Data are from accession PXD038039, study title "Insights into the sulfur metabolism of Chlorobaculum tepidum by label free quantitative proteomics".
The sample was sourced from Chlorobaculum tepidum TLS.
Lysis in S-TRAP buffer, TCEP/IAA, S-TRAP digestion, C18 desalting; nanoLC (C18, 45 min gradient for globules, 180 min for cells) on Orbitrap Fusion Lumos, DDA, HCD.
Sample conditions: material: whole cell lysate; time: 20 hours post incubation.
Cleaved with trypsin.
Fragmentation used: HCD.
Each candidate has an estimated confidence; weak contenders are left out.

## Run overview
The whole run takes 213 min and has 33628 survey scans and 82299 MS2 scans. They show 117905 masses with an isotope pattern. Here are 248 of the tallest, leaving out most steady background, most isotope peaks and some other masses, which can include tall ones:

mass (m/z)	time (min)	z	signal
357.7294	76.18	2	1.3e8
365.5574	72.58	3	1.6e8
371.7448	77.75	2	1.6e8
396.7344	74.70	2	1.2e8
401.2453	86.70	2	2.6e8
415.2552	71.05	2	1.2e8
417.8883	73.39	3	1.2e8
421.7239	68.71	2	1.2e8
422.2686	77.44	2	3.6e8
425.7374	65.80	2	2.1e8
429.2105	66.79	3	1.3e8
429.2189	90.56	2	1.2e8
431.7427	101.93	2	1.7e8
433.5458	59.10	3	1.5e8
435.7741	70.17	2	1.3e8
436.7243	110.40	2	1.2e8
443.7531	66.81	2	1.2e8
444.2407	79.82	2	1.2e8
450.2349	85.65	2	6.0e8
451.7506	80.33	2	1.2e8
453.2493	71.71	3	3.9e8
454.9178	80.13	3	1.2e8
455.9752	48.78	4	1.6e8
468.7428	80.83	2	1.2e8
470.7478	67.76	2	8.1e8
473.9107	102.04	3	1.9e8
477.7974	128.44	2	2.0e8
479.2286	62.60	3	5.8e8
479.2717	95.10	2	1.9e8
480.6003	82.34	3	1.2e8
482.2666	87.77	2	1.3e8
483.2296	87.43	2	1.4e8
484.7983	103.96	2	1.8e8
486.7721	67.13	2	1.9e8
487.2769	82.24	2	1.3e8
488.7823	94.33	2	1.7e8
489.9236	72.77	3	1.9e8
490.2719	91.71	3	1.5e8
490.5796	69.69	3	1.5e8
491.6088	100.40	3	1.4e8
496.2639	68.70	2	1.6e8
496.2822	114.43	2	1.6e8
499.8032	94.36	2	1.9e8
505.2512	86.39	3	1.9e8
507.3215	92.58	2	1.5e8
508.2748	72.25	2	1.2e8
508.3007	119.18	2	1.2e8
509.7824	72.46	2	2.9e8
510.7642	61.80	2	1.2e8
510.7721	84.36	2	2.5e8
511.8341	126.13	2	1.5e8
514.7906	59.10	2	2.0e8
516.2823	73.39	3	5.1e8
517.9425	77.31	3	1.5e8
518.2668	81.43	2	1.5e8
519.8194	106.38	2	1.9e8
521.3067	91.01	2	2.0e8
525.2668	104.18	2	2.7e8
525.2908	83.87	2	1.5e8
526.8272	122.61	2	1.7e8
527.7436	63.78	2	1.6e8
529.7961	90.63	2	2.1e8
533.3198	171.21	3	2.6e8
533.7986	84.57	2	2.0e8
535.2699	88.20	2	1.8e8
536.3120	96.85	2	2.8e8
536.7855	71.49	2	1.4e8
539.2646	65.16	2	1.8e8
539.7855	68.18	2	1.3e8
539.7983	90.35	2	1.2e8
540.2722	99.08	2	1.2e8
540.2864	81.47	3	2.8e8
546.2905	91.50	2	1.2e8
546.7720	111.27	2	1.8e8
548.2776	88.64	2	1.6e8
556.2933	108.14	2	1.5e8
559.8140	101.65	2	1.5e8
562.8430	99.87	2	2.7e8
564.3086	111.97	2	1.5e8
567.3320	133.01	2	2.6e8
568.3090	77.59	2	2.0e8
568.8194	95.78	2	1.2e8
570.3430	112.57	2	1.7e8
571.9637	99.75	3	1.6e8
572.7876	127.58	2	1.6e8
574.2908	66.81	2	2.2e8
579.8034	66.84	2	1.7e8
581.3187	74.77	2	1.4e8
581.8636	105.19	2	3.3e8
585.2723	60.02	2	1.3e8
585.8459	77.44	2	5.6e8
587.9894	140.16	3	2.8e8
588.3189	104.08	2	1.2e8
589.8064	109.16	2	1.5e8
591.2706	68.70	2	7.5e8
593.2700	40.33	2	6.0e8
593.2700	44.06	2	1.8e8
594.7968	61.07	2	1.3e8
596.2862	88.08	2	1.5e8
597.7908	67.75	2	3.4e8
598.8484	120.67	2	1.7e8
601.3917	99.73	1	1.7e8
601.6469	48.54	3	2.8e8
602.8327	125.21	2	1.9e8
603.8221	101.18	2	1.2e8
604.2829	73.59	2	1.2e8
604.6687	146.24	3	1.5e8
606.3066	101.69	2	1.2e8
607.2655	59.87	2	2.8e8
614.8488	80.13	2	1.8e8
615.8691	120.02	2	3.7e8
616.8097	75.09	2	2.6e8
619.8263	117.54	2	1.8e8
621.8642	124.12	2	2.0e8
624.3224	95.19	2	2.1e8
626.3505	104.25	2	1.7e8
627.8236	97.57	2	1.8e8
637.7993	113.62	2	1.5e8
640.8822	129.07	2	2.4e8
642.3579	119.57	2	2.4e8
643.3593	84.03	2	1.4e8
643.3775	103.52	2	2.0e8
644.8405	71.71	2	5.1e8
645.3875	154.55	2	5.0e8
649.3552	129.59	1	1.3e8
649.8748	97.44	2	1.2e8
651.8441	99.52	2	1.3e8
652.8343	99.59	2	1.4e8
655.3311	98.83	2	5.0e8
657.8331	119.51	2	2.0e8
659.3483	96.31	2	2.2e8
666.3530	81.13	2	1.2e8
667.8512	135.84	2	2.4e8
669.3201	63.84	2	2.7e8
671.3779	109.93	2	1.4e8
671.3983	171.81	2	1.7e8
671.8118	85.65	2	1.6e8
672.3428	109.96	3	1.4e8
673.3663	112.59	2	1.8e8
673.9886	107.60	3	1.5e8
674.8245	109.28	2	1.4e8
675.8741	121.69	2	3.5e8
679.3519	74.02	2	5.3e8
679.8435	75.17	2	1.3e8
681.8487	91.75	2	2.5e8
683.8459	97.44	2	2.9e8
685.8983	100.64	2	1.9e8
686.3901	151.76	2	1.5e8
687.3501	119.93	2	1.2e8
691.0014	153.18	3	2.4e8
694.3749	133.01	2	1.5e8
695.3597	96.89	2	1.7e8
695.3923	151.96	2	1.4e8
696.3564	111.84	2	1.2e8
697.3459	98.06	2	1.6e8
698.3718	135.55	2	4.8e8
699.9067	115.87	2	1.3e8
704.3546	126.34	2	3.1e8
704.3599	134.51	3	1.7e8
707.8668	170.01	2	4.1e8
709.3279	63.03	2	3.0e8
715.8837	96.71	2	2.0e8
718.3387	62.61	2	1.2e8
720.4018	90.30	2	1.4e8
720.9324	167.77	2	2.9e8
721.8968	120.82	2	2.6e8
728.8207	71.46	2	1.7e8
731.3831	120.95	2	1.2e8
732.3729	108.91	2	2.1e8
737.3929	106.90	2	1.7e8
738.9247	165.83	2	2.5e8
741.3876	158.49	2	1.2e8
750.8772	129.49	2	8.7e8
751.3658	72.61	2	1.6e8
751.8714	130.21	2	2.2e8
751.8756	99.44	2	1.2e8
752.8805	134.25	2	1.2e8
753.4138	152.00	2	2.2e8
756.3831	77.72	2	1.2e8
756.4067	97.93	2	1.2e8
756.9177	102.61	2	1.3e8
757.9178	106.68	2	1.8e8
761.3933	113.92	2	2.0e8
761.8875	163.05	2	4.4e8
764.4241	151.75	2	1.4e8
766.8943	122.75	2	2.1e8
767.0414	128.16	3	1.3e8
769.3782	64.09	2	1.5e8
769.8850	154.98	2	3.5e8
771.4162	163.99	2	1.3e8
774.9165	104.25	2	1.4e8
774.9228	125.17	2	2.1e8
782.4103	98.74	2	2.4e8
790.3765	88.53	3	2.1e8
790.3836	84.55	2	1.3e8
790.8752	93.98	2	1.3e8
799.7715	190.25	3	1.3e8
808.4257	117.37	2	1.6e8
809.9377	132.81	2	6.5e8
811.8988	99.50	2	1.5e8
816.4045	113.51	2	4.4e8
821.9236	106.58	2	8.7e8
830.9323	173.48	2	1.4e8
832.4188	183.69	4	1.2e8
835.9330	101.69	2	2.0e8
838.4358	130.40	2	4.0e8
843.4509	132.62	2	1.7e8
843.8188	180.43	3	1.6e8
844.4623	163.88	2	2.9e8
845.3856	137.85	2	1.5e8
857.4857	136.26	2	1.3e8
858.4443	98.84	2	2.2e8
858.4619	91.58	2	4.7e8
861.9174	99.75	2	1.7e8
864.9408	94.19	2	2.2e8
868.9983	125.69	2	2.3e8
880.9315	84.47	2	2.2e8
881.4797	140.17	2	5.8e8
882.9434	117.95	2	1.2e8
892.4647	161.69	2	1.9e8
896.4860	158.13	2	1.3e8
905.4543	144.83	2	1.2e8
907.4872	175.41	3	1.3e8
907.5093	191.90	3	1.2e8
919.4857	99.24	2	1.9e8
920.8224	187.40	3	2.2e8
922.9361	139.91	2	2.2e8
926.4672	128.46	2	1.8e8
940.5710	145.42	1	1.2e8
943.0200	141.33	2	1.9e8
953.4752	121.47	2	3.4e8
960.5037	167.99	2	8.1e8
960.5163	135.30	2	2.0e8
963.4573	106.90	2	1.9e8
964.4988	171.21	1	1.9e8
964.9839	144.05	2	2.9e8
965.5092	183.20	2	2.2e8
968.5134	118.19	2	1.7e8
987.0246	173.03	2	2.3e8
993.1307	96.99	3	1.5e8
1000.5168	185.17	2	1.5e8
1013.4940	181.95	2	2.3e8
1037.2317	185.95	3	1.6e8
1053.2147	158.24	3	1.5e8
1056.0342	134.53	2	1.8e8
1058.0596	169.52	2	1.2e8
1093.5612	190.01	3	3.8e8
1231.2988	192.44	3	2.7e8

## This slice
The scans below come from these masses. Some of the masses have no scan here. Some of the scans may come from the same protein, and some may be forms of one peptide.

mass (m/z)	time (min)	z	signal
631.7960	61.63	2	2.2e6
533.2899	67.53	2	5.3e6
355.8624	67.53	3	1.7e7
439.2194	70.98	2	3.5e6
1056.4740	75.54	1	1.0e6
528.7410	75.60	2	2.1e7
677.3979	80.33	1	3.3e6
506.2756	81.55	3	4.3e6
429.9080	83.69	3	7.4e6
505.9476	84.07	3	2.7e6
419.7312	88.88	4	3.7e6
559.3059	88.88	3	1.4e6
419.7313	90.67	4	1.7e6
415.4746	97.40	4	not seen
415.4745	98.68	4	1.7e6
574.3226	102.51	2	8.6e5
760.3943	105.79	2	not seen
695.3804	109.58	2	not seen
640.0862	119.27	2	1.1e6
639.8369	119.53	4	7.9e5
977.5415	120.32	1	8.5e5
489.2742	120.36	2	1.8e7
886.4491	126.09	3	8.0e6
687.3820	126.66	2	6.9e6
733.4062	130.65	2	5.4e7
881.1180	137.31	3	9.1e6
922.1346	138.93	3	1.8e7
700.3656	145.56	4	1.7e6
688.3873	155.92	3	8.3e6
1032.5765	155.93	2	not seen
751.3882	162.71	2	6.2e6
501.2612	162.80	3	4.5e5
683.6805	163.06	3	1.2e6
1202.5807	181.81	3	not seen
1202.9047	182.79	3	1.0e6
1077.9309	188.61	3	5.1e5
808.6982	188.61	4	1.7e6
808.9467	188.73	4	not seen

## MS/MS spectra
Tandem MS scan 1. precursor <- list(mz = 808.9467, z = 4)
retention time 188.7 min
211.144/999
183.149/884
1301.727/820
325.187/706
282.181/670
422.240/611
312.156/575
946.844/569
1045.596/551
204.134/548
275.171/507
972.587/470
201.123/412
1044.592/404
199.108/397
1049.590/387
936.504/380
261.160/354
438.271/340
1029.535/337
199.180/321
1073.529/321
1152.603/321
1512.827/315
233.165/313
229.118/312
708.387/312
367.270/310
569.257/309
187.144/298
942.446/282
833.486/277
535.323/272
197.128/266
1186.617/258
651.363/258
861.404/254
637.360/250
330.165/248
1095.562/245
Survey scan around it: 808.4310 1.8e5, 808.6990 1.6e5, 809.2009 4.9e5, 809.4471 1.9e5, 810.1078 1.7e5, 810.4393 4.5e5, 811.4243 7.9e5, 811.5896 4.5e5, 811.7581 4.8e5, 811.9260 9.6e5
Proposed peptide: APLIFQDLDRLNAIVNHPTMPVQIIFAGK selected as M+1
Probability correct: 55%
Also possible: APLIFQDLDRLN(+0.98)AIVNHPTMPVQIIFAGK 15%; APLIFQDLDRLNAIVN(+0.98)HPTMPVQIIFAGK 10%
Source protein: Glycogen phosphorylase family protein (CT1596, Q8KC30), if the peptide is right
Interpreted peaks (top candidate):
1301.73	y12
325.19	int PVQ
282.18	b3
422.24	y4
204.13	y2
275.17	y3
972.59	y9
438.27	y8^2
1152.60	b10-17
535.32	y5
651.36	y12^2

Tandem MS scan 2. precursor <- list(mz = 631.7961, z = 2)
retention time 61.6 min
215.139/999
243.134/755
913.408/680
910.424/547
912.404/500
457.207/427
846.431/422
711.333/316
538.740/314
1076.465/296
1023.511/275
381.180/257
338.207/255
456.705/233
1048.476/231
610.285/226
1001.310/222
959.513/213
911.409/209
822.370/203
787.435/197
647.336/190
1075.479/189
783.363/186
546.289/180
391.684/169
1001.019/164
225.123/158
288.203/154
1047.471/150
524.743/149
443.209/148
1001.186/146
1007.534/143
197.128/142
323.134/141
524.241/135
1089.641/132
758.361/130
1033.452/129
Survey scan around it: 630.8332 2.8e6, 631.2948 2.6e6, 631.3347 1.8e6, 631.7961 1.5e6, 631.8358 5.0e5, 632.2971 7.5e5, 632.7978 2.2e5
Proposed peptide: not identified

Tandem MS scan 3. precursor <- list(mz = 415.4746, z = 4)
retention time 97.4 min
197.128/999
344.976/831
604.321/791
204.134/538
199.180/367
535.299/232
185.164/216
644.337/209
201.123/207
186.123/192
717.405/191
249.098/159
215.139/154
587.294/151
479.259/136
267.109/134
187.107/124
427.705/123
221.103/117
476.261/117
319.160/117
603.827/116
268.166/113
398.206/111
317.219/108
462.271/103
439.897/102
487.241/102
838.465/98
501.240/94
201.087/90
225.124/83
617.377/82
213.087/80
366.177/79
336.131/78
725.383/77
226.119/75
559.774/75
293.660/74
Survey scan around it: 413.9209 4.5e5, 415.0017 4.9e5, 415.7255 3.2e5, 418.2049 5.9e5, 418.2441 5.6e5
Proposed peptide: (-17.03)-QIVEHSHRPQFLGK
Probability correct: 90%
Also possible: -
Source protein: Glycogen phosphorylase family protein (CT1596, Q8KC30)
Interpreted peaks:
197.13	a2
204.13	y2
535.30	y9^2
186.12	y2-18
479.26	int IVEH
187.11	y2-17
603.83	y10^2
317.22	y3
225.12	b2
366.18	int VEH

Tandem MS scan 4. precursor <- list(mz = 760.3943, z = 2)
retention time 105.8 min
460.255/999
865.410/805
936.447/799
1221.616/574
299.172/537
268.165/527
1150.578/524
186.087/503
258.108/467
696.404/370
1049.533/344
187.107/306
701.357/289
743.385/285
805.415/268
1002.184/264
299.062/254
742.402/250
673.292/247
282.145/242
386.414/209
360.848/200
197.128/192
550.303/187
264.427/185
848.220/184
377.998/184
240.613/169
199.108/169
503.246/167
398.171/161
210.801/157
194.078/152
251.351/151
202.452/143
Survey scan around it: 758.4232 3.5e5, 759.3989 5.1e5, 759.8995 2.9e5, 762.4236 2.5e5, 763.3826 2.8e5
Proposed peptide: NAIATIAPVYN(+0.98)TDR
Probability correct: 80%
Also possible: -
Source protein: Glycogen phosphorylase family protein (CT1596, Q8KC30), if the peptide is right
Interpreted peaks:
865.41	y7
936.45	y8
1221.62	y11
299.17	b3
268.17	int APV
1150.58	y10
186.09	b2
1049.53	y9
282.15	b3-17

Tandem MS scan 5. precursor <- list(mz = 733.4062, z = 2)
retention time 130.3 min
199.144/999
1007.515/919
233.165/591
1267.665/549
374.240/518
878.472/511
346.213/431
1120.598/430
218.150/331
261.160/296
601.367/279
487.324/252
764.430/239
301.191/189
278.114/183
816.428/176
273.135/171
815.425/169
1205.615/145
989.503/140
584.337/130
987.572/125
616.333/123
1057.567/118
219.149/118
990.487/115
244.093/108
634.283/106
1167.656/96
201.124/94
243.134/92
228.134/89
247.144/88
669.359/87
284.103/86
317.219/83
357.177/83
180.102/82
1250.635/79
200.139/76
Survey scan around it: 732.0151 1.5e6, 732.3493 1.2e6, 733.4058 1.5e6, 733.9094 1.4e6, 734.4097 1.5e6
Proposed peptide: VVFLENYNIGVAK
Probability correct: 99%
Also possible: -
Source protein: Glycogen phosphorylase family protein (CT1596, Q8KC30)
Interpreted peaks:
199.14	b2
1007.52	y9
233.17	int FL-28
1267.67	y11
374.24	y4
878.47	y8
346.21	b3
1120.60	y10
218.15	y2
261.16	int FL
601.37	y6
487.32	y5
764.43	y7
278.11	int NY
989.50	y9-18
584.34	y6-17
219.15	int VF-28
990.49	y9-17
244.09	int EN
201.12	y2-17
243.13	int LE
228.13	int NI
247.14	int VF
317.22	y3
357.18	int LEN
1250.64	y11-17
200.14	y2-18

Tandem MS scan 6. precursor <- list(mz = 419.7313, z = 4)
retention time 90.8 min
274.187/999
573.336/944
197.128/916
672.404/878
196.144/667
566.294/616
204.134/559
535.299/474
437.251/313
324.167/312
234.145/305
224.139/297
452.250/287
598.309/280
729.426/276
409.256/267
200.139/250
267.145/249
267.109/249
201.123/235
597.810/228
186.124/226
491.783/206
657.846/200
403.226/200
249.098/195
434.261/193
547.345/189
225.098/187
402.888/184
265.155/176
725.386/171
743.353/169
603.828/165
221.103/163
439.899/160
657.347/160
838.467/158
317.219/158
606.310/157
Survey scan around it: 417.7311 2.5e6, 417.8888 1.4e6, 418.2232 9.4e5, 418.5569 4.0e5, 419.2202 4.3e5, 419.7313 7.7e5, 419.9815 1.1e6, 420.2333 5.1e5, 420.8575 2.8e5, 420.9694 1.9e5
Compared with scan 3, the neutral mass is about 17.03 Da heavier. Shared peaks include scan 3's y2, y3, y9^2 and y10^2.
Proposed peptide: QIVEHSHRPQFLGK
Probability correct: 90%
Also possible: -
Source protein: Glycogen phosphorylase family protein (CT1596, Q8KC30)
Interpreted peaks:
204.13	y2
535.30	y9^2
224.14	b2-18
452.25	b4-18
598.31	b10-17^2
597.81	b10-18^2
186.12	y2-18
491.78	y8^2
403.23	y10^3 13C
402.89	y10^3
603.83	y10^2
317.22	y3

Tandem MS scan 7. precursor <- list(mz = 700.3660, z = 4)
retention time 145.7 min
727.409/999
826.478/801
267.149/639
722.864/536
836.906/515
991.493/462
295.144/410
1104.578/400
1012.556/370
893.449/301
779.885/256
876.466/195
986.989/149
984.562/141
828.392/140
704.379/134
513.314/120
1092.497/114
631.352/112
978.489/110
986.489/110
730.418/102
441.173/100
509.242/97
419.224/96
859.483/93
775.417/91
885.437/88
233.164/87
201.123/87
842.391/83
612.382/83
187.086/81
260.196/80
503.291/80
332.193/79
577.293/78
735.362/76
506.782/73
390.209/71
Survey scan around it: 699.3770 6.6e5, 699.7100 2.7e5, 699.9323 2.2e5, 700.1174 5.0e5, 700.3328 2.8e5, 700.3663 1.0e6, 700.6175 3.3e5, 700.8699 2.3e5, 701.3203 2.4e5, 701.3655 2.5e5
Proposed peptide: RLVSGVDVWLNNPVRPMEASGTSGQK selected as M+1
Probability correct: 99%
Also possible: -
Source protein: Glycogen phosphorylase family protein (CT1596, Q8KC30)
Interpreted peaks:
727.41	b7
826.48	b8
722.86	y14^2
836.91	y16^2
1012.56	b9
893.45	y17^2
779.89	y15^2
986.99	y18^2 13C
984.56	a9
828.39	y16-17^2
513.31	b5
1092.50	y11
986.49	y18^2
419.22	y4
612.38	b6
332.19	y3
577.29	y6
735.36	y8
506.78	b9^2

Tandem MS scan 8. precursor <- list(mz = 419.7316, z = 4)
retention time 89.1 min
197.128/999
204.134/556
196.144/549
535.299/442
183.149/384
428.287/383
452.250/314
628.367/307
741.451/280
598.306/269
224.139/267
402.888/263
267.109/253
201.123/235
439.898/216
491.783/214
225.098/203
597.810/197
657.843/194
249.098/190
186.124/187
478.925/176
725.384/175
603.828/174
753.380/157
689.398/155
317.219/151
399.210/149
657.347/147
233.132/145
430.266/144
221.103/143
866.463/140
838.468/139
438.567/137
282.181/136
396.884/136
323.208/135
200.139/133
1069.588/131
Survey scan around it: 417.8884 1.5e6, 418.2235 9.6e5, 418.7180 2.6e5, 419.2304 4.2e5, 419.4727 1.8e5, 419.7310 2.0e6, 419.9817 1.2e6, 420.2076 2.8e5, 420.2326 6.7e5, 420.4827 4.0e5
The same precursor as scan 6, but 2 min earlier. Shared peaks include scan 6's y2, y3, y8^2, y9^2, y10^2 and y10^3.
Proposed peptide: QIVEHSHRPQFLGK
Probability correct: 99%
Also possible: -
Source protein: Glycogen phosphorylase family protein (CT1596, Q8KC30)
Interpreted peaks:
204.13	y2
535.30	y9^2
452.25	b4-18
598.31	b10-17^2
224.14	b2-18
402.89	y10^3
491.78	y8^2
597.81	b10-18^2
186.12	y2-18
478.93	y12^3
603.83	y10^2
689.40	y6
317.22	y3
323.21	b3-18
1069.59	y9

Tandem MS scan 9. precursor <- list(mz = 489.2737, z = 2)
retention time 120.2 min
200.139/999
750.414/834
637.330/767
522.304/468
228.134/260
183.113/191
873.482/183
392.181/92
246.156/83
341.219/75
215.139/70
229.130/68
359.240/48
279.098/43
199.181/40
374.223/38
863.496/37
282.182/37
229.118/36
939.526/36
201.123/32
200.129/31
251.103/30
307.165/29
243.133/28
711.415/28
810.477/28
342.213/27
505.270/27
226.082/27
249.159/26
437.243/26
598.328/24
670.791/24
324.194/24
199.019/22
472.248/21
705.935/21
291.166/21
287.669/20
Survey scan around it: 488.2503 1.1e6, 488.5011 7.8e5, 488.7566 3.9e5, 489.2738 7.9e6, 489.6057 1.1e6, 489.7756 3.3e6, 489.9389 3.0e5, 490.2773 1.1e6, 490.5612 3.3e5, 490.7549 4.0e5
Proposed peptide: NLIDYIAR
Probability correct: 99%
Also possible: -
Source protein: Glycogen phosphorylase family protein (CT1596, Q8KC30)
Interpreted peaks:
200.14	a2
750.41	y6
637.33	y5
522.30	y4
228.13	b2
392.18	int IDY
246.16	y2
341.22	b3
229.13	y2-17
359.24	y3
279.10	int DY
863.50	y7
229.12	int ID
201.12	int ID-28
251.10	int DY-28
342.21	y3-17
324.19	b3-17
Further peaks fit a co-eluting peptide: LENGLEVLAHVSGK, charge 3, m/z 489.27; its peaks: b2 243.13, y3 291.17, y6 598.33, y7 711.42, y8 810.48, y9 939.53

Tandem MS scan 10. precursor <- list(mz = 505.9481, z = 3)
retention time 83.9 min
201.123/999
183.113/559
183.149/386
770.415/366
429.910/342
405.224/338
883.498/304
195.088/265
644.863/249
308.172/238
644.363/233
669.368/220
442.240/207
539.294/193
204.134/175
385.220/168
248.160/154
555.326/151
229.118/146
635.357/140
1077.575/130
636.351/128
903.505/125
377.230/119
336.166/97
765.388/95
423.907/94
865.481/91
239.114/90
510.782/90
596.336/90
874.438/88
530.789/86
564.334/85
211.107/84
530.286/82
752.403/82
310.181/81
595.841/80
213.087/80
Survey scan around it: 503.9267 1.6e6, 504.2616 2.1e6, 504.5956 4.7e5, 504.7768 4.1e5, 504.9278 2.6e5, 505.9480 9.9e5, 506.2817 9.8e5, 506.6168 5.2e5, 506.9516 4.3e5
Proposed peptide: EVPIGHITNGIHTK
Probability correct: 99%
Also possible: -
Source protein: Glycogen phosphorylase family protein (CT1596, Q8KC30)
Interpreted peaks:
201.12	a2
770.42	y7
429.91	y12^3
405.22	int PIGH
883.50	y8
195.09	int GH
644.86	y12^2 13C
308.17	int IGH
644.36	y12^2
669.37	y6
539.29	y10^2
385.22	y3
248.16	y2
555.33	y5
229.12	b2
635.36	y12-18^2
1077.58	y10
865.48	y8-18
239.11	int HT
510.78	y9^2
530.79	y10-18^2 13C
211.11	b2-18
530.29	y10-18^2
752.40	y7-18
595.84	y11^2

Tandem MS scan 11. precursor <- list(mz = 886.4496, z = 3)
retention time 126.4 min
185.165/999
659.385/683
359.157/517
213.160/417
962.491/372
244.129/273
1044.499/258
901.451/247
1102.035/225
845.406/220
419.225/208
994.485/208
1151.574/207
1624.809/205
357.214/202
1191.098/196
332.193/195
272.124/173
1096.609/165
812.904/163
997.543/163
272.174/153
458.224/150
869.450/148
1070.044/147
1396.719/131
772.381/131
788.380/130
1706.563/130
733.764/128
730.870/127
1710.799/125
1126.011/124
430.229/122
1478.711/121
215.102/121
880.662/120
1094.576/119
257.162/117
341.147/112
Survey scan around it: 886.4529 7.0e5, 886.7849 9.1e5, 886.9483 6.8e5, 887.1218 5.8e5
Proposed peptide: LVSGVDVWLNNPVRPM(+15.99)EASGTSGQK
Probability correct: 90%
Also possible: -
Source protein: Glycogen phosphorylase family protein (CT1596, Q8KC30)
Interpreted peaks:
185.17	a2
359.16	int SGVD
213.16	b2
962.49	y18-64^2
244.13	int VSG
1044.50	y11-64
901.45	y17^2
419.23	y4
994.49	y18^2
1624.81	y16-64
357.21	b4
332.19	y3
272.12	int GVD
869.45	y17-64^2
1396.72	y14-64
257.16	y2-18

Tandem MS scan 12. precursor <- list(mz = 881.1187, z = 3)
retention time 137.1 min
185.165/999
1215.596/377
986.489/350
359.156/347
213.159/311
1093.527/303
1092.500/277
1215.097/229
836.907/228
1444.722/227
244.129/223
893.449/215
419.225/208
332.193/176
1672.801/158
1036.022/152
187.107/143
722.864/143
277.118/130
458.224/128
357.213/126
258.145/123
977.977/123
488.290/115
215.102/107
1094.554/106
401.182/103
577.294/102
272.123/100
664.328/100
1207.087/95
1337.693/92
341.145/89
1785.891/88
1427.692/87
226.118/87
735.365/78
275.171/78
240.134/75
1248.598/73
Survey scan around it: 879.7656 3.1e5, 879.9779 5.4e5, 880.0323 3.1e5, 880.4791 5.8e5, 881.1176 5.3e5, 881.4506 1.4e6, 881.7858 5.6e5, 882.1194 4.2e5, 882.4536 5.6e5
Compared with scan 11, this peptide measures about 15.99 Da lighter. The peaks in common include that scan's b2, b4, y3 and y4. Shifted by that mass, divided by the ion's charge: that scan's y17^2 to 893.45, y18^2 to 986.49.
Proposed peptide: LVSGVDVWLNNPVRPMEASGTSGQK
Probability correct: 99%
Also possible: -
Source protein: Glycogen phosphorylase family protein (CT1596, Q8KC30)
Interpreted peaks:
185.17	a2
1215.60	y23^2 13C
986.49	y18^2
359.16	int SGVD
213.16	b2
1093.53	y20^2
1092.50	y11
1215.10	y23^2
836.91	y16^2
1444.72	y14
244.13	int VSG
893.45	y17^2
419.23	y4
332.19	y3
1672.80	y16
1036.02	y19^2
187.11	int VS
722.86	y14^2
357.21	b4
258.15	y2-17
977.98	y18-17^2
215.10	int VD
401.18	int DVW
577.29	y6
272.12	int GVD
664.33	y7
1785.89	y17
1427.69	y14-17
226.12	int VSG-18
735.37	y8
275.17	y2
1248.60	y12

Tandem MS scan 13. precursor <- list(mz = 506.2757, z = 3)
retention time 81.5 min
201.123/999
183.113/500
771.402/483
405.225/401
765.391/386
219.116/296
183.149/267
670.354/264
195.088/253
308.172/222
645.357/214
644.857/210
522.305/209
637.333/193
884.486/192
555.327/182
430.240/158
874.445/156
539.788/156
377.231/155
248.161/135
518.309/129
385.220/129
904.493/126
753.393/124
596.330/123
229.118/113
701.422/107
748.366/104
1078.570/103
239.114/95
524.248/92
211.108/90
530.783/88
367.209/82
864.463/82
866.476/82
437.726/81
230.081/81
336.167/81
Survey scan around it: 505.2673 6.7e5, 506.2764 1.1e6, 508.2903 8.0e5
Against scan 10, the neutral mass is about 0.98 Da heavier. The peaks in common include scan 10's b2, y2, y3 and y5. Shifted by that mass, divided by the ion's charge: that scan's y6 to 670.35, y7 to 771.40, y8 to 884.49, y10 to 1078.57, y10^2 to 539.79.
Proposed peptide: EVPIGHITN(+0.98)GIHTK
Probability correct: 99%
Also possible: -
Source protein: Glycogen phosphorylase family protein (CT1596, Q8KC30)
Interpreted peaks:
201.12	a2
771.40	y7
405.23	int PIGH
670.35	y6
195.09	int GH
308.17	int IGH
645.36	y12^2 13C
644.86	y12^2
884.49	y8
555.33	y5
430.24	y12^3
539.79	y10^2
248.16	y2
518.31	int PIGHI
385.22	y3
753.39	y7-18
596.33	y11^2
229.12	b2
1078.57	y10
239.11	int HT
211.11	b2-18
530.78	y10-18^2
367.21	y3-18
866.48	y8-18

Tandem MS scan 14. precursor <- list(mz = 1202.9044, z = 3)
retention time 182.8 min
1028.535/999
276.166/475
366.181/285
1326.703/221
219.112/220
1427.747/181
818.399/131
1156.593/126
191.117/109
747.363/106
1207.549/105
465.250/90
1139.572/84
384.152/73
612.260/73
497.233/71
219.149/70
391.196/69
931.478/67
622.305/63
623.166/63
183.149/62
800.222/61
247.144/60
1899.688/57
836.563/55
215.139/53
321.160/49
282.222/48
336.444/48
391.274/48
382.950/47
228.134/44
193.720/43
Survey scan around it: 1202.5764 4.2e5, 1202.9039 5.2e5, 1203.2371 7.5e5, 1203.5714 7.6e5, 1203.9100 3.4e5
Proposed peptide: AFFVMDPDGNLIEFYSM(+15.99)NATGLQPLAENIDTR selected as M+1
Probability correct: 85%
Also possible: AFFVM(+15.99)DPDGNLIEFYSMNATGLQPLAENIDTR selected as M+1 5%
The site of the modification is ambiguous.
Source protein: Glutathione S-transferase, fosfomycin resistance protein, putative (CT0249, Q8KFS3)
Interpreted peaks (top candidate):
1028.54	y9
276.17	y2
366.18	b3
1326.70	y12
219.11	b2
1427.75	y13
818.40	y7
1156.59	y10
191.12	a2
747.36	y6
1207.55	b11
465.25	b4
1139.57	y10-17
384.15	int PDGN
497.23	int PDGNL
219.15	int FV-28
391.20	y3
931.48	y8
247.14	int FV
228.13	int NL

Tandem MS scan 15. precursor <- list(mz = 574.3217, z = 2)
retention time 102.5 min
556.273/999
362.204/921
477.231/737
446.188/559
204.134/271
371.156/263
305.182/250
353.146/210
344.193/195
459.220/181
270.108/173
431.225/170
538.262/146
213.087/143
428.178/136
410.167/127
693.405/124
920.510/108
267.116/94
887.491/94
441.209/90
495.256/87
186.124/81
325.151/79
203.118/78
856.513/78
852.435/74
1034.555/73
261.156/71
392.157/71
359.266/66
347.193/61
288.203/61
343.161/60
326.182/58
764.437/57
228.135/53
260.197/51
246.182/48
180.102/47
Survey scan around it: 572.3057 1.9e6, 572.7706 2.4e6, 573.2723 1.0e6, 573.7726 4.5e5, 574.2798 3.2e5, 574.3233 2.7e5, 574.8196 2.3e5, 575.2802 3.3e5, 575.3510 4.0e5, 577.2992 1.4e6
Proposed peptide: INSDM(+15.99)LVLVK
Probability correct: 90%
Also possible: -
Source protein: Glutathione S-transferase, fosfomycin resistance protein, putative (CT0249, Q8KFS3)
Interpreted peaks:
920.51	y8
856.51	y8-64
1034.56	y9
359.27	y3
228.14	b2
246.18	y2

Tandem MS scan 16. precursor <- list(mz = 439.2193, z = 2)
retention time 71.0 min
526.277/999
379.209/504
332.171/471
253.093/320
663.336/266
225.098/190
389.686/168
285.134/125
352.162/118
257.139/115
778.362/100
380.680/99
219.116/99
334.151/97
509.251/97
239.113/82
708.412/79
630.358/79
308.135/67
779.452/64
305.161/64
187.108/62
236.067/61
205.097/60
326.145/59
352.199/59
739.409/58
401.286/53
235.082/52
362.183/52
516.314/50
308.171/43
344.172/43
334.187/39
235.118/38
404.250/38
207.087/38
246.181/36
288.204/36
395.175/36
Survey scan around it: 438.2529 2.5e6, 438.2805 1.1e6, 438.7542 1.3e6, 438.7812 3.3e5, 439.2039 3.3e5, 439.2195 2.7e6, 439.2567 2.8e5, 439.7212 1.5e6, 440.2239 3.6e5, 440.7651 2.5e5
Proposed peptide: VDHFGFR
Probability correct: 99%
Also possible: -
Source protein: Glutathione S-transferase, fosfomycin resistance protein, putative (CT0249, Q8KFS3)
Interpreted peaks:
526.28	y4
379.21	y3
332.17	y5^2
253.09	int DH
663.34	y5
225.10	int DH-28
389.69	y6^2
285.13	int HF
352.16	b3
257.14	int HF-28
778.36	y6
380.68	y6-18^2
334.15	b3-18
509.25	y4-17
305.16	y2-17
187.11	a2
205.10	int FG
362.18	y3-17

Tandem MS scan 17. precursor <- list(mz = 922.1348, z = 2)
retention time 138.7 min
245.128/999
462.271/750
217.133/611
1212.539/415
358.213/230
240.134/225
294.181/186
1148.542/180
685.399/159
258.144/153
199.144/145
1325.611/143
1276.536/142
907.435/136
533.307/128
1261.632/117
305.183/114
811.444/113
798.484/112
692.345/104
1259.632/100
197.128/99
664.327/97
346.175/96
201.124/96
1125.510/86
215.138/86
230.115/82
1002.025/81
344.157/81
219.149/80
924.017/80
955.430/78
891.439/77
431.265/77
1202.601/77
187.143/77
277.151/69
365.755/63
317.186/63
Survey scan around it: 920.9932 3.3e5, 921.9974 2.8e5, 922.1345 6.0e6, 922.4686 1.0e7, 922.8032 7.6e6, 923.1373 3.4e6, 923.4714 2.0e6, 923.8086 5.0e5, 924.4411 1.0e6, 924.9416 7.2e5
Proposed peptide: no confident match

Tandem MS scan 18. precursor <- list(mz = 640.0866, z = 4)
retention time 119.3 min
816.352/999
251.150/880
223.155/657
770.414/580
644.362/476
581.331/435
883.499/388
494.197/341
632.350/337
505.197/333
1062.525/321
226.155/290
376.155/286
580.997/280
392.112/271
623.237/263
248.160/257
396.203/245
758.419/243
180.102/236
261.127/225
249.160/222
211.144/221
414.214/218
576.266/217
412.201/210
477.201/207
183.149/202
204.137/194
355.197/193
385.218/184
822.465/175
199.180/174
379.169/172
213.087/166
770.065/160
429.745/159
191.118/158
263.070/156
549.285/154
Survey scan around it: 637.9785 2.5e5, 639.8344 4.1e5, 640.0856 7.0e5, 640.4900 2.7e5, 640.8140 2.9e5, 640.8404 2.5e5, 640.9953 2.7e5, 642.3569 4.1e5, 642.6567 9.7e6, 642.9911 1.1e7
Proposed peptide: HLYATDDPKEVPIGHITNGIHTK selected as M+1
Probability correct: 90%
Also possible: -
Source protein: Glycogen phosphorylase family protein (CT1596, Q8KC30)
Interpreted peaks:
816.35	b7
251.15	b2
223.16	a2
770.41	y7
644.36	y12^2
581.33	y16^3 13C
883.50	y8
226.16	int PK
581.00	y16^3
248.16	y2
396.20	b3-18
758.42	y14^2
211.14	int PI
414.21	b3
183.15	int PI-28
355.20	int PKE
385.22	y3
822.47	y15^2
213.09	int DP

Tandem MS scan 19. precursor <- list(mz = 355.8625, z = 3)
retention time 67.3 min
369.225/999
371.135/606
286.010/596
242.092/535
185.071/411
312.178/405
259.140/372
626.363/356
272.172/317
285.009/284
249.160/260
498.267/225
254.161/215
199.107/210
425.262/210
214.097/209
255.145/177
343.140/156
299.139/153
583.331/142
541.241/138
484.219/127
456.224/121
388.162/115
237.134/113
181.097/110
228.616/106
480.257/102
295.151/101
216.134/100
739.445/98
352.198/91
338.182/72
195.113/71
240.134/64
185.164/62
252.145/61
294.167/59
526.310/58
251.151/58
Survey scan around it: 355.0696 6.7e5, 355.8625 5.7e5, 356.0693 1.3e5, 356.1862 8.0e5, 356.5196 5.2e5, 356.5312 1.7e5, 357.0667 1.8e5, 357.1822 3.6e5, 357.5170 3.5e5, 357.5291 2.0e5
Proposed peptide: YYLKEPRP
Probability correct: 99%
Also possible: -
Source protein: Glycogen phosphorylase family protein (CT1596, Q8KC30)
Interpreted peaks:
369.23	y3
626.36	y5
272.17	y2
498.27	y4
254.16	y2-18
255.15	y2-17
299.14	a2
480.26	y4-18
739.45	y6
352.20	y3-17

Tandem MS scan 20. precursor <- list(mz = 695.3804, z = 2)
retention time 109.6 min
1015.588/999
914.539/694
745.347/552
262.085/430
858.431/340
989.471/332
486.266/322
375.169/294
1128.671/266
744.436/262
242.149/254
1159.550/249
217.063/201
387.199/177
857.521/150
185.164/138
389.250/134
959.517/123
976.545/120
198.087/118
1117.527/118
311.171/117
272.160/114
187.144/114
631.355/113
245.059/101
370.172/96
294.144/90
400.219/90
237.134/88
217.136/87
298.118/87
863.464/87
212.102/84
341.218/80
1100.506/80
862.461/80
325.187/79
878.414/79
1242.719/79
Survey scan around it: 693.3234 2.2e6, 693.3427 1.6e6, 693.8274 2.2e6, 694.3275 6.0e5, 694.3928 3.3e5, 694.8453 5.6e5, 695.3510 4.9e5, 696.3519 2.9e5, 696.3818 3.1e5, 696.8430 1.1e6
Proposed peptide: M(+15.99)NLTGINQITLR
Probability correct: 99%
Also possible: -
Source protein: Glutathione S-transferase, fosfomycin resistance protein, putative (CT0249, Q8KFS3)
Interpreted peaks:
1015.59	y9
914.54	y8
262.09	b2
375.17	b3
1128.67	y10
744.44	y6
242.15	int QI
857.52	y7
389.25	y3
198.09	b2-64
311.17	b3-64
272.16	int LTG
245.06	b2-17
1242.72	y11

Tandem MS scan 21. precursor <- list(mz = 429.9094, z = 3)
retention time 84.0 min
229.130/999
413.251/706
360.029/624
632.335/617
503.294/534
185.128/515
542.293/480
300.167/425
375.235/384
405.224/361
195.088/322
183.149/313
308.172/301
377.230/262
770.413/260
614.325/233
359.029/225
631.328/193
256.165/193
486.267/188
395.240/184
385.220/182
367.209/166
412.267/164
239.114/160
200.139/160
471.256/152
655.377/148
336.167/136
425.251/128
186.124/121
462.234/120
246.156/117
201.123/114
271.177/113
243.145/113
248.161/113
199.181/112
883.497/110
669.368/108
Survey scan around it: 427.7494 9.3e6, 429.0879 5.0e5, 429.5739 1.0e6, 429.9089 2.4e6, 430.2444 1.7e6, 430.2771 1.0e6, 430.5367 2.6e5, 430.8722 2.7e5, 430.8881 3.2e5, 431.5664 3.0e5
Compared with scan 10, this peptide measures about 228.12 Da lighter. Recurring here: that scan's y2, y3, y6, y7 and y8.
Proposed peptide: PIGHITNGIHTK
Probability correct: 90%
Also possible: -
Source protein: Glycogen phosphorylase family protein (CT1596, Q8KC30)
Interpreted peaks:
405.22	b4
183.15	a2
377.23	a4
770.41	y7
385.22	y3
367.21	y3-18
248.16	y2
883.50	y8
669.37	y6
Further peaks fit a co-eluting peptide: KNLDAIEQSIR, charge 3, m/z 429.57; its peaks: b2 243.15, y3 375.24, b4 471.26, y4 503.29, b5 542.29, y5 632.34, b6 655.38

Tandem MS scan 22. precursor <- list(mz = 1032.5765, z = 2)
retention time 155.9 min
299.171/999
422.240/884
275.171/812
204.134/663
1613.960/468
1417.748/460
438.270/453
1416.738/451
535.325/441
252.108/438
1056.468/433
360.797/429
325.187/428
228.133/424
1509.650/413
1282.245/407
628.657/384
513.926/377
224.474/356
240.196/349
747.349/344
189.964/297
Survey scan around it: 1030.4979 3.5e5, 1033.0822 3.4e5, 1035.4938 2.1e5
Proposed peptide: LNAIVNHPTMPVQIIFAGK selected as M+1
Probability correct: 80%
Also possible: LNAIVN(+0.98)HPTMPVQIIFAGK 10%
Deamidation and a 13C precursor both add about 1 Da.
Source protein: Glycogen phosphorylase family protein (CT1596, Q8KC30)
Interpreted peaks (top candidate):
299.17	b3
422.24	y4
275.17	y3
204.13	y2
438.27	int PVQI
535.33	y5
325.19	int PVQ
228.13	b2

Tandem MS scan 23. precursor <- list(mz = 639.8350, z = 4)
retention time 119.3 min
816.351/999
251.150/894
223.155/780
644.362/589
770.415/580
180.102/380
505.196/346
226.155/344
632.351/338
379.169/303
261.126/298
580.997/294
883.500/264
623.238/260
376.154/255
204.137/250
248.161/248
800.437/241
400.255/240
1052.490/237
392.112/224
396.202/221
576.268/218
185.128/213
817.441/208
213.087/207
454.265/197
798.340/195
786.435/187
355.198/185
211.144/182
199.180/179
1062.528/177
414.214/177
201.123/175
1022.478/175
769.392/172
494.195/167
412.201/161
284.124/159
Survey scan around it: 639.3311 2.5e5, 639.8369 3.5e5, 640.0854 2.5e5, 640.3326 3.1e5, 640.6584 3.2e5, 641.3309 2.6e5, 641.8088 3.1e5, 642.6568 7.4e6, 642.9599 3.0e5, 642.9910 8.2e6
Compared with scan 10, this peptide measures about 1040.49 Da heavier. Recurring here: that scan's y2, y7, y8 and y12^2.
Proposed peptide: HLYATDDPKEVPIGHITNGIHTK
Probability correct: 90%
Also possible: -
Source protein: Glycogen phosphorylase family protein (CT1596, Q8KC30)
Interpreted peaks:
816.35	b7
251.15	b2
223.16	a2
644.36	y12^2
770.42	y7
226.16	int PK
581.00	y16^3
883.50	y8
248.16	y2
396.20	b3-18
213.09	int DP
454.27	int PKEV
798.34	b7-18
355.20	int PKE
211.14	int PI
414.21	b3
769.39	y21^3

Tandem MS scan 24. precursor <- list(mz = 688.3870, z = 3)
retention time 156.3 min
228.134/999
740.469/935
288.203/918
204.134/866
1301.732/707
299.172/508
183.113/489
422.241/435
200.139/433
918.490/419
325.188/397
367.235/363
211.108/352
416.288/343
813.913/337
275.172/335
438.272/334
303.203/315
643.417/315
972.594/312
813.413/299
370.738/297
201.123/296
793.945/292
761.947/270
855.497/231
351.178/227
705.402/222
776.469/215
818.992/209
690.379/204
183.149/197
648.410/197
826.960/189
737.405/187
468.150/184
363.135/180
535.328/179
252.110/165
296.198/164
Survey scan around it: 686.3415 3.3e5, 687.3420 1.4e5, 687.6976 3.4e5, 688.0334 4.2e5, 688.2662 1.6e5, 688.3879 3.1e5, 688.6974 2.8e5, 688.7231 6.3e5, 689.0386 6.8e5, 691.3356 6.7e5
Proposed peptide: LNAIVNHPTMPVQIIFAGK
Probability correct: 99%
Also possible: -
Source protein: Glycogen phosphorylase family protein (CT1596, Q8KC30)
Interpreted peaks:
228.13	b2
204.13	y2
1301.73	y12
299.17	b3
422.24	y4
200.14	a2
325.19	int PVQ
211.11	b2-17
275.17	y3
438.27	y8^2
972.59	y9
351.18	int VNH
776.47	y7
648.41	y6
535.33	y5
252.11	int NH

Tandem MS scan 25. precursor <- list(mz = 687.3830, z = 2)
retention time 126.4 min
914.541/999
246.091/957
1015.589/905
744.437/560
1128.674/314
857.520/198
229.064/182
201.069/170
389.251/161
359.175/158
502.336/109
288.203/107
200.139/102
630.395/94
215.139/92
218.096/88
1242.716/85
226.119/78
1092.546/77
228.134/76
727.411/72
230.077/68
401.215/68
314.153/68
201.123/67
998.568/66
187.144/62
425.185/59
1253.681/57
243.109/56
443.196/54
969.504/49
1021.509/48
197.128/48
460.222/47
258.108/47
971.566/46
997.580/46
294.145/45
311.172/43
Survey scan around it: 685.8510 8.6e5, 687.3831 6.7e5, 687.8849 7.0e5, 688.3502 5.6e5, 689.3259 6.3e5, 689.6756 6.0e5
Relative to scan 20, the neutral mass is about 15.99 Da lighter. Recurring here: scan 20's y3, y6, y7, y8, y9, y10 and y11. Shifted by that mass: scan 20's b2 to 246.09, b3 to 359.18.
Proposed peptide: MNLTGINQITLR
Probability correct: 99%
Also possible: -
Source protein: Glutathione S-transferase, fosfomycin resistance protein, putative (CT0249, Q8KFS3)
Interpreted peaks:
914.54	y8
246.09	b2
1015.59	y9
744.44	y6
1128.67	y10
857.52	y7
229.06	b2-17
389.25	y3
359.18	b3
502.34	y4
288.20	y2
200.14	int NL-28
630.40	y5
215.14	int LT
218.10	a2
1242.72	y11
228.13	int NL
727.41	y6-17
998.57	y9-17
187.14	int LT-28
243.11	int NQ
443.20	b4-17
197.13	int LT-18
460.22	b4
997.58	y9-18

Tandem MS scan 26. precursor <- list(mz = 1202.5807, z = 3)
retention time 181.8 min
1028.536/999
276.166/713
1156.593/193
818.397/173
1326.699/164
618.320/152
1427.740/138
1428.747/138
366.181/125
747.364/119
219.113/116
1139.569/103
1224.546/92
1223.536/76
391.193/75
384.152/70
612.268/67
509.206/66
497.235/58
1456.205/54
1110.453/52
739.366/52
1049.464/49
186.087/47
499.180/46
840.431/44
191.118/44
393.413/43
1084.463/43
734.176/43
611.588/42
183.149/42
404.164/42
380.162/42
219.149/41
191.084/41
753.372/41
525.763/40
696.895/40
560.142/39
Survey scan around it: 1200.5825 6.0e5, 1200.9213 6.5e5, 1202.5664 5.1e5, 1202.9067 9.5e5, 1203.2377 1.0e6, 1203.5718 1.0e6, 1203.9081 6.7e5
Proposed peptide: AFFVM(+15.99)DPDGNLIEFYSMNATGLQPLAENIDTR
Probability correct: 90%
Also possible: -
Source protein: Glutathione S-transferase, fosfomycin resistance protein, putative (CT0249, Q8KFS3)
Interpreted peaks:
1028.54	y9
276.17	y2
1156.59	y10
818.40	y7
1326.70	y12
618.32	y5
1427.74	y13
1428.75	y13 13C
366.18	b3
747.36	y6
219.11	b2
1139.57	y10-17
1224.55	b11 13C
1223.54	b11
391.19	y3
384.15	int PDGN
509.21	int FVM(+15.99)D
497.24	int PDGNL
1110.45	b10
186.09	int NA
191.12	a2

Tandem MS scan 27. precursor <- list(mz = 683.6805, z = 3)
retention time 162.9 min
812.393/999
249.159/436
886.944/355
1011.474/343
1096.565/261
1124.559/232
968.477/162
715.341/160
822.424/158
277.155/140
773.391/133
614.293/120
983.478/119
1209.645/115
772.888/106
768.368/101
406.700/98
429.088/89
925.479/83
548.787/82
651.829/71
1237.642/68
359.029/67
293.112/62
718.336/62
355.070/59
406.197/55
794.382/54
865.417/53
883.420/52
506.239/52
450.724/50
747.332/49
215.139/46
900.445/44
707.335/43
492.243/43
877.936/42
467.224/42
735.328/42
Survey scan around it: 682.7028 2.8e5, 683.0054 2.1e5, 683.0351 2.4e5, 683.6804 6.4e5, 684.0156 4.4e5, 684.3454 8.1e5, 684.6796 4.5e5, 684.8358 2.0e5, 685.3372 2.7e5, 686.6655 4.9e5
Proposed peptide: LYEVLENQIIPTFYER + a sodium ion in place of a proton (+21.982 Da) (site open)
Probability correct: 90%
Also possible: -
Source protein: Glycogen phosphorylase family protein (CT1596, Q8KC30)
Interpreted peaks:
812.39	y6
249.16	a2
886.94	y14^2
1011.47	b8
1096.57	a9
1124.56	b9
968.48	y15^2
715.34	y5
822.42	y13^2
277.16	b2
773.39	y12^2 13C
614.29	y4
983.48	a8
1209.65	a10
772.89	y12^2
406.70	y6^2
925.48	y7
1237.64	b10
293.11	int YE
406.20	b3
794.38	y6-18
883.42	b7
707.34	y11-18^2
877.94	y14-18^2
467.22	y3

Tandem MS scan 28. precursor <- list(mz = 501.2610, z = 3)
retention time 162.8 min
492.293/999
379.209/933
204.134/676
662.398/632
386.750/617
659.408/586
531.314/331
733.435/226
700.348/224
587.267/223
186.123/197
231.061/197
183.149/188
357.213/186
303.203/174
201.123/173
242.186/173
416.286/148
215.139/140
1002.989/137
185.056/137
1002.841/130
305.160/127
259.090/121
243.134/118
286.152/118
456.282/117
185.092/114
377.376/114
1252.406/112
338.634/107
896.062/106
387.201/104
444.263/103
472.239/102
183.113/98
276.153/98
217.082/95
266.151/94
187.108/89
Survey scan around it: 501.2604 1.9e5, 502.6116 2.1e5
Proposed peptide: LSEEFYAGILGFR
Probability correct: 90%
Also possible: -
Source protein: Glutathione S-transferase, fosfomycin resistance protein, putative (CT0249, Q8KFS3)
Interpreted peaks:
492.29	y4
379.21	y3
662.40	y6
733.44	y7
201.12	b2
305.16	y2-17
183.11	b2-18

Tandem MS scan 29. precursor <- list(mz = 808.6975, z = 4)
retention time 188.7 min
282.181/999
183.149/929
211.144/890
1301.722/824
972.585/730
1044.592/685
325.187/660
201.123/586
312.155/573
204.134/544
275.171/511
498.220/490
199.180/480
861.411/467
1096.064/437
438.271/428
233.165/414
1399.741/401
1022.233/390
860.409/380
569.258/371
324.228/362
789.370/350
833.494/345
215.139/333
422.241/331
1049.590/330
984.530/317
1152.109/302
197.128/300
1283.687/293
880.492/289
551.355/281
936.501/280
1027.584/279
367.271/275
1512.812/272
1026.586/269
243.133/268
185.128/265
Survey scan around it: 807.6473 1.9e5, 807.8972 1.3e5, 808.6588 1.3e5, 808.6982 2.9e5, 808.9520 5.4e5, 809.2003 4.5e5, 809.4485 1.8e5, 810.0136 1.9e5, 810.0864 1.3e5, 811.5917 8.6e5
Relative to scan 24, this peptide measures about 1168.62 Da heavier. The peaks in common include that scan's y2, y3, y4, y8^2, y9 and y12.
Proposed peptide: APLIFQDLDRLNAIVNHPTMPVQIIFAGK
Probability correct: 90%
Also possible: -
Source protein: Glycogen phosphorylase family protein (CT1596, Q8KC30)
Interpreted peaks:
282.18	b3
1301.72	y12
972.59	y9
325.19	int PVQ
204.13	y2
275.17	y3
438.27	y8^2
324.23	int PLI
422.24	y4
1283.69	b23-18^2
880.49	b8-18
551.36	int PVQII

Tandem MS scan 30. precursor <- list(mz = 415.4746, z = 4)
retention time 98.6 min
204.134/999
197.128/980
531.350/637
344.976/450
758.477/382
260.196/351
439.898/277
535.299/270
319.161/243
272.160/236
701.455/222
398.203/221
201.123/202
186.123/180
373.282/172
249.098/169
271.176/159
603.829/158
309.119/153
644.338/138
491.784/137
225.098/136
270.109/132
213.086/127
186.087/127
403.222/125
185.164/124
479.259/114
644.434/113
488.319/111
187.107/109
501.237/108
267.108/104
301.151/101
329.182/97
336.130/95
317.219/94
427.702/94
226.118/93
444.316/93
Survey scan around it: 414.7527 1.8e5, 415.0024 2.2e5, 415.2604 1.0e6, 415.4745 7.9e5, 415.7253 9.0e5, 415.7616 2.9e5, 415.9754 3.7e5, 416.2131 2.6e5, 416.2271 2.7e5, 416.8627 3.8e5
Same precursor as scan 3. The peaks in common include scan 3's y2, y3, y9^2 and y10^2.
Proposed peptide: (-17.03)-QIVEHSHRPQFLGK
Probability correct: 90%
Also possible: -
Source protein: Glycogen phosphorylase family protein (CT1596, Q8KC30)
Interpreted peaks:
204.13	y2
197.13	a2
535.30	y9^2
186.12	y2-18
603.83	y10^2
491.78	y8^2
479.26	int IVEH
187.11	y2-17
317.22	y3
Further peaks fit a co-eluting peptide: AGGISAILK, charge 2, m/z 415.26; its peaks: b3 186.09, y2 260.20, y3 373.28, y4 444.32, y5 531.35, y6 644.43, y7 701.46, y8 758.48

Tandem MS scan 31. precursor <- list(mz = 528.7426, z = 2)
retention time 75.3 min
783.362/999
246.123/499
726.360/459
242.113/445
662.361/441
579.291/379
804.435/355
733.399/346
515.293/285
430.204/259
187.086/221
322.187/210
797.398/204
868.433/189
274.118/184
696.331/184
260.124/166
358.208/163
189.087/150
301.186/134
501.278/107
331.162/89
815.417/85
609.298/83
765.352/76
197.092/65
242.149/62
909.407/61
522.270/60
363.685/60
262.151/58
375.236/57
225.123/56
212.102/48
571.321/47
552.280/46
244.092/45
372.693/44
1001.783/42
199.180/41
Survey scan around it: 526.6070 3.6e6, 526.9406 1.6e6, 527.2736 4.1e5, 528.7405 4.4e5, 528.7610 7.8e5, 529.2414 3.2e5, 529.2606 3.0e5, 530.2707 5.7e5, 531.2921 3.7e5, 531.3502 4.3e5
Proposed peptide: SWSSGFTER
Probability correct: 99%
Also possible: -
Source protein: Glycogen phosphorylase family protein (CT1596, Q8KC30)
Interpreted peaks:
783.36	y7
246.12	a2
274.12	b2
696.33	y6
609.30	y5
765.35	y7-18
552.28	y4
Further peaks fit a co-eluting peptide: STAAFGM(+15.99)LSR, charge 2, m/z 528.76; its peaks: b2 189.09, b3 260.12, y2 262.15, b4 331.16, y3 375.24, y4 522.27, y5 579.29, y6 726.36, y7 797.40, y8 868.43

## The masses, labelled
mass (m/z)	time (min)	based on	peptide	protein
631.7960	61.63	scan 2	no label	-
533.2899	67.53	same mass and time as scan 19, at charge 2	YYLKEPRP	Glycogen phosphorylase family protein (Q8KC30)
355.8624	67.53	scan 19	YYLKEPRP	Glycogen phosphorylase family protein (Q8KC30)
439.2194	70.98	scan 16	VDHFGFR	Glutathione S-transferase, fosfomycin resistance protein, putative (Q8KFS3)
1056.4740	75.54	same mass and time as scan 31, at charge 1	SWSSGFTER	Glycogen phosphorylase family protein (Q8KC30)
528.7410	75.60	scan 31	SWSSGFTER	Glycogen phosphorylase family protein (Q8KC30)
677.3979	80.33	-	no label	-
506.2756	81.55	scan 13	EVPIGHITN(+0.98)GIHTK	Glycogen phosphorylase family protein (Q8KC30)
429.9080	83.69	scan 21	PIGHITNGIHTK	Glycogen phosphorylase family protein (Q8KC30)
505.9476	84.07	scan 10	EVPIGHITNGIHTK	Glycogen phosphorylase family protein (Q8KC30)
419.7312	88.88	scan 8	QIVEHSHRPQFLGK	Glycogen phosphorylase family protein (Q8KC30)
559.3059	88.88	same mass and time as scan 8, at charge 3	QIVEHSHRPQFLGK	Glycogen phosphorylase family protein (Q8KC30)
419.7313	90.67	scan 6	QIVEHSHRPQFLGK	Glycogen phosphorylase family protein (Q8KC30)
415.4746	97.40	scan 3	(-17.03)-QIVEHSHRPQFLGK	Glycogen phosphorylase family protein (Q8KC30)
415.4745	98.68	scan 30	(-17.03)-QIVEHSHRPQFLGK	Glycogen phosphorylase family protein (Q8KC30)
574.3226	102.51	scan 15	INSDM(+15.99)LVLVK	Glutathione S-transferase, fosfomycin resistance protein, putative (Q8KFS3)
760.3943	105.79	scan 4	NAIATIAPVYN(+0.98)TDR (uncertain)	Glycogen phosphorylase family protein (Q8KC30), if the peptide is right
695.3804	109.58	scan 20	M(+15.99)NLTGINQITLR	Glutathione S-transferase, fosfomycin resistance protein, putative (Q8KFS3)
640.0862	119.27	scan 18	HLYATDDPKEVPIGHITNGIHTK selected as M+1	Glycogen phosphorylase family protein (Q8KC30)
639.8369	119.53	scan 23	HLYATDDPKEVPIGHITNGIHTK	Glycogen phosphorylase family protein (Q8KC30)
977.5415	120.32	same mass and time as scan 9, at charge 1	NLIDYIAR	Glycogen phosphorylase family protein (Q8KC30)
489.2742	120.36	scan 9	NLIDYIAR	Glycogen phosphorylase family protein (Q8KC30)
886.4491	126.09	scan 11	LVSGVDVWLNNPVRPM(+15.99)EASGTSGQK	Glycogen phosphorylase family protein (Q8KC30)
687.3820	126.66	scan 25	MNLTGINQITLR	Glutathione S-transferase, fosfomycin resistance protein, putative (Q8KFS3)
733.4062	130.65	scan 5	VVFLENYNIGVAK	Glycogen phosphorylase family protein (Q8KC30)
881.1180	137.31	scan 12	LVSGVDVWLNNPVRPMEASGTSGQK	Glycogen phosphorylase family protein (Q8KC30)
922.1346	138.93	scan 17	no label	-
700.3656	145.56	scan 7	RLVSGVDVWLNNPVRPMEASGTSGQK selected as M+1	Glycogen phosphorylase family protein (Q8KC30)
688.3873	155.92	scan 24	LNAIVNHPTMPVQIIFAGK	Glycogen phosphorylase family protein (Q8KC30)
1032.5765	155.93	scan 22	LNAIVNHPTMPVQIIFAGK selected as M+1 (uncertain)	Glycogen phosphorylase family protein (Q8KC30)
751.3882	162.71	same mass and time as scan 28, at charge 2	LSEEFYAGILGFR	Glutathione S-transferase, fosfomycin resistance protein, putative (Q8KFS3)
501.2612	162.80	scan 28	LSEEFYAGILGFR	Glutathione S-transferase, fosfomycin resistance protein, putative (Q8KFS3)
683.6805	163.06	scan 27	LYEVLENQIIPTFYER plus a sodium ion in place of a proton (+21.982 Da), site not determined	Glycogen phosphorylase family protein (Q8KC30)
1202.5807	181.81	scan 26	AFFVM(+15.99)DPDGNLIEFYSMNATGLQPLAENIDTR	Glutathione S-transferase, fosfomycin resistance protein, putative (Q8KFS3)
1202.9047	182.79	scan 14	AFFVMDPDGNLIEFYSM(+15.99)NATGLQPLAENIDTR selected as M+1 (site uncertain)	Glutathione S-transferase, fosfomycin resistance protein, putative (Q8KFS3)
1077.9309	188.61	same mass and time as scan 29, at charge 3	APLIFQDLDRLNAIVNHPTMPVQIIFAGK	Glycogen phosphorylase family protein (Q8KC30)
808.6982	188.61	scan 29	APLIFQDLDRLNAIVNHPTMPVQIIFAGK	Glycogen phosphorylase family protein (Q8KC30)
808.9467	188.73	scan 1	APLIFQDLDRLNAIVNHPTMPVQIIFAGK selected as M+1 (uncertain)	Glycogen phosphorylase family protein (Q8KC30), if the peptide is right

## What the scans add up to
- Scans 3, 5, 6, 7, 8, 9, 10, 11, 12, 13, 18, 19, 21, 22, 23, 24, 27, 29, 30 and 31: 13 peptides of Glycogen phosphorylase family protein (CT1596, Q8KC30). These scans cover residues 379-410, 451-458, 506-534, 548-600, 648-663 and 700-707 of its 707 residues. Scans 1 and 4 may belong here too.
- Scans 14, 15, 16, 20, 25, 26 and 28: 5 peptides of Glutathione S-transferase, fosfomycin resistance protein, putative (CT0249, Q8KFS3). These scans cover residues 1-12, 18-30, 44-53, 67-73 and 106-137 of its 164 residues.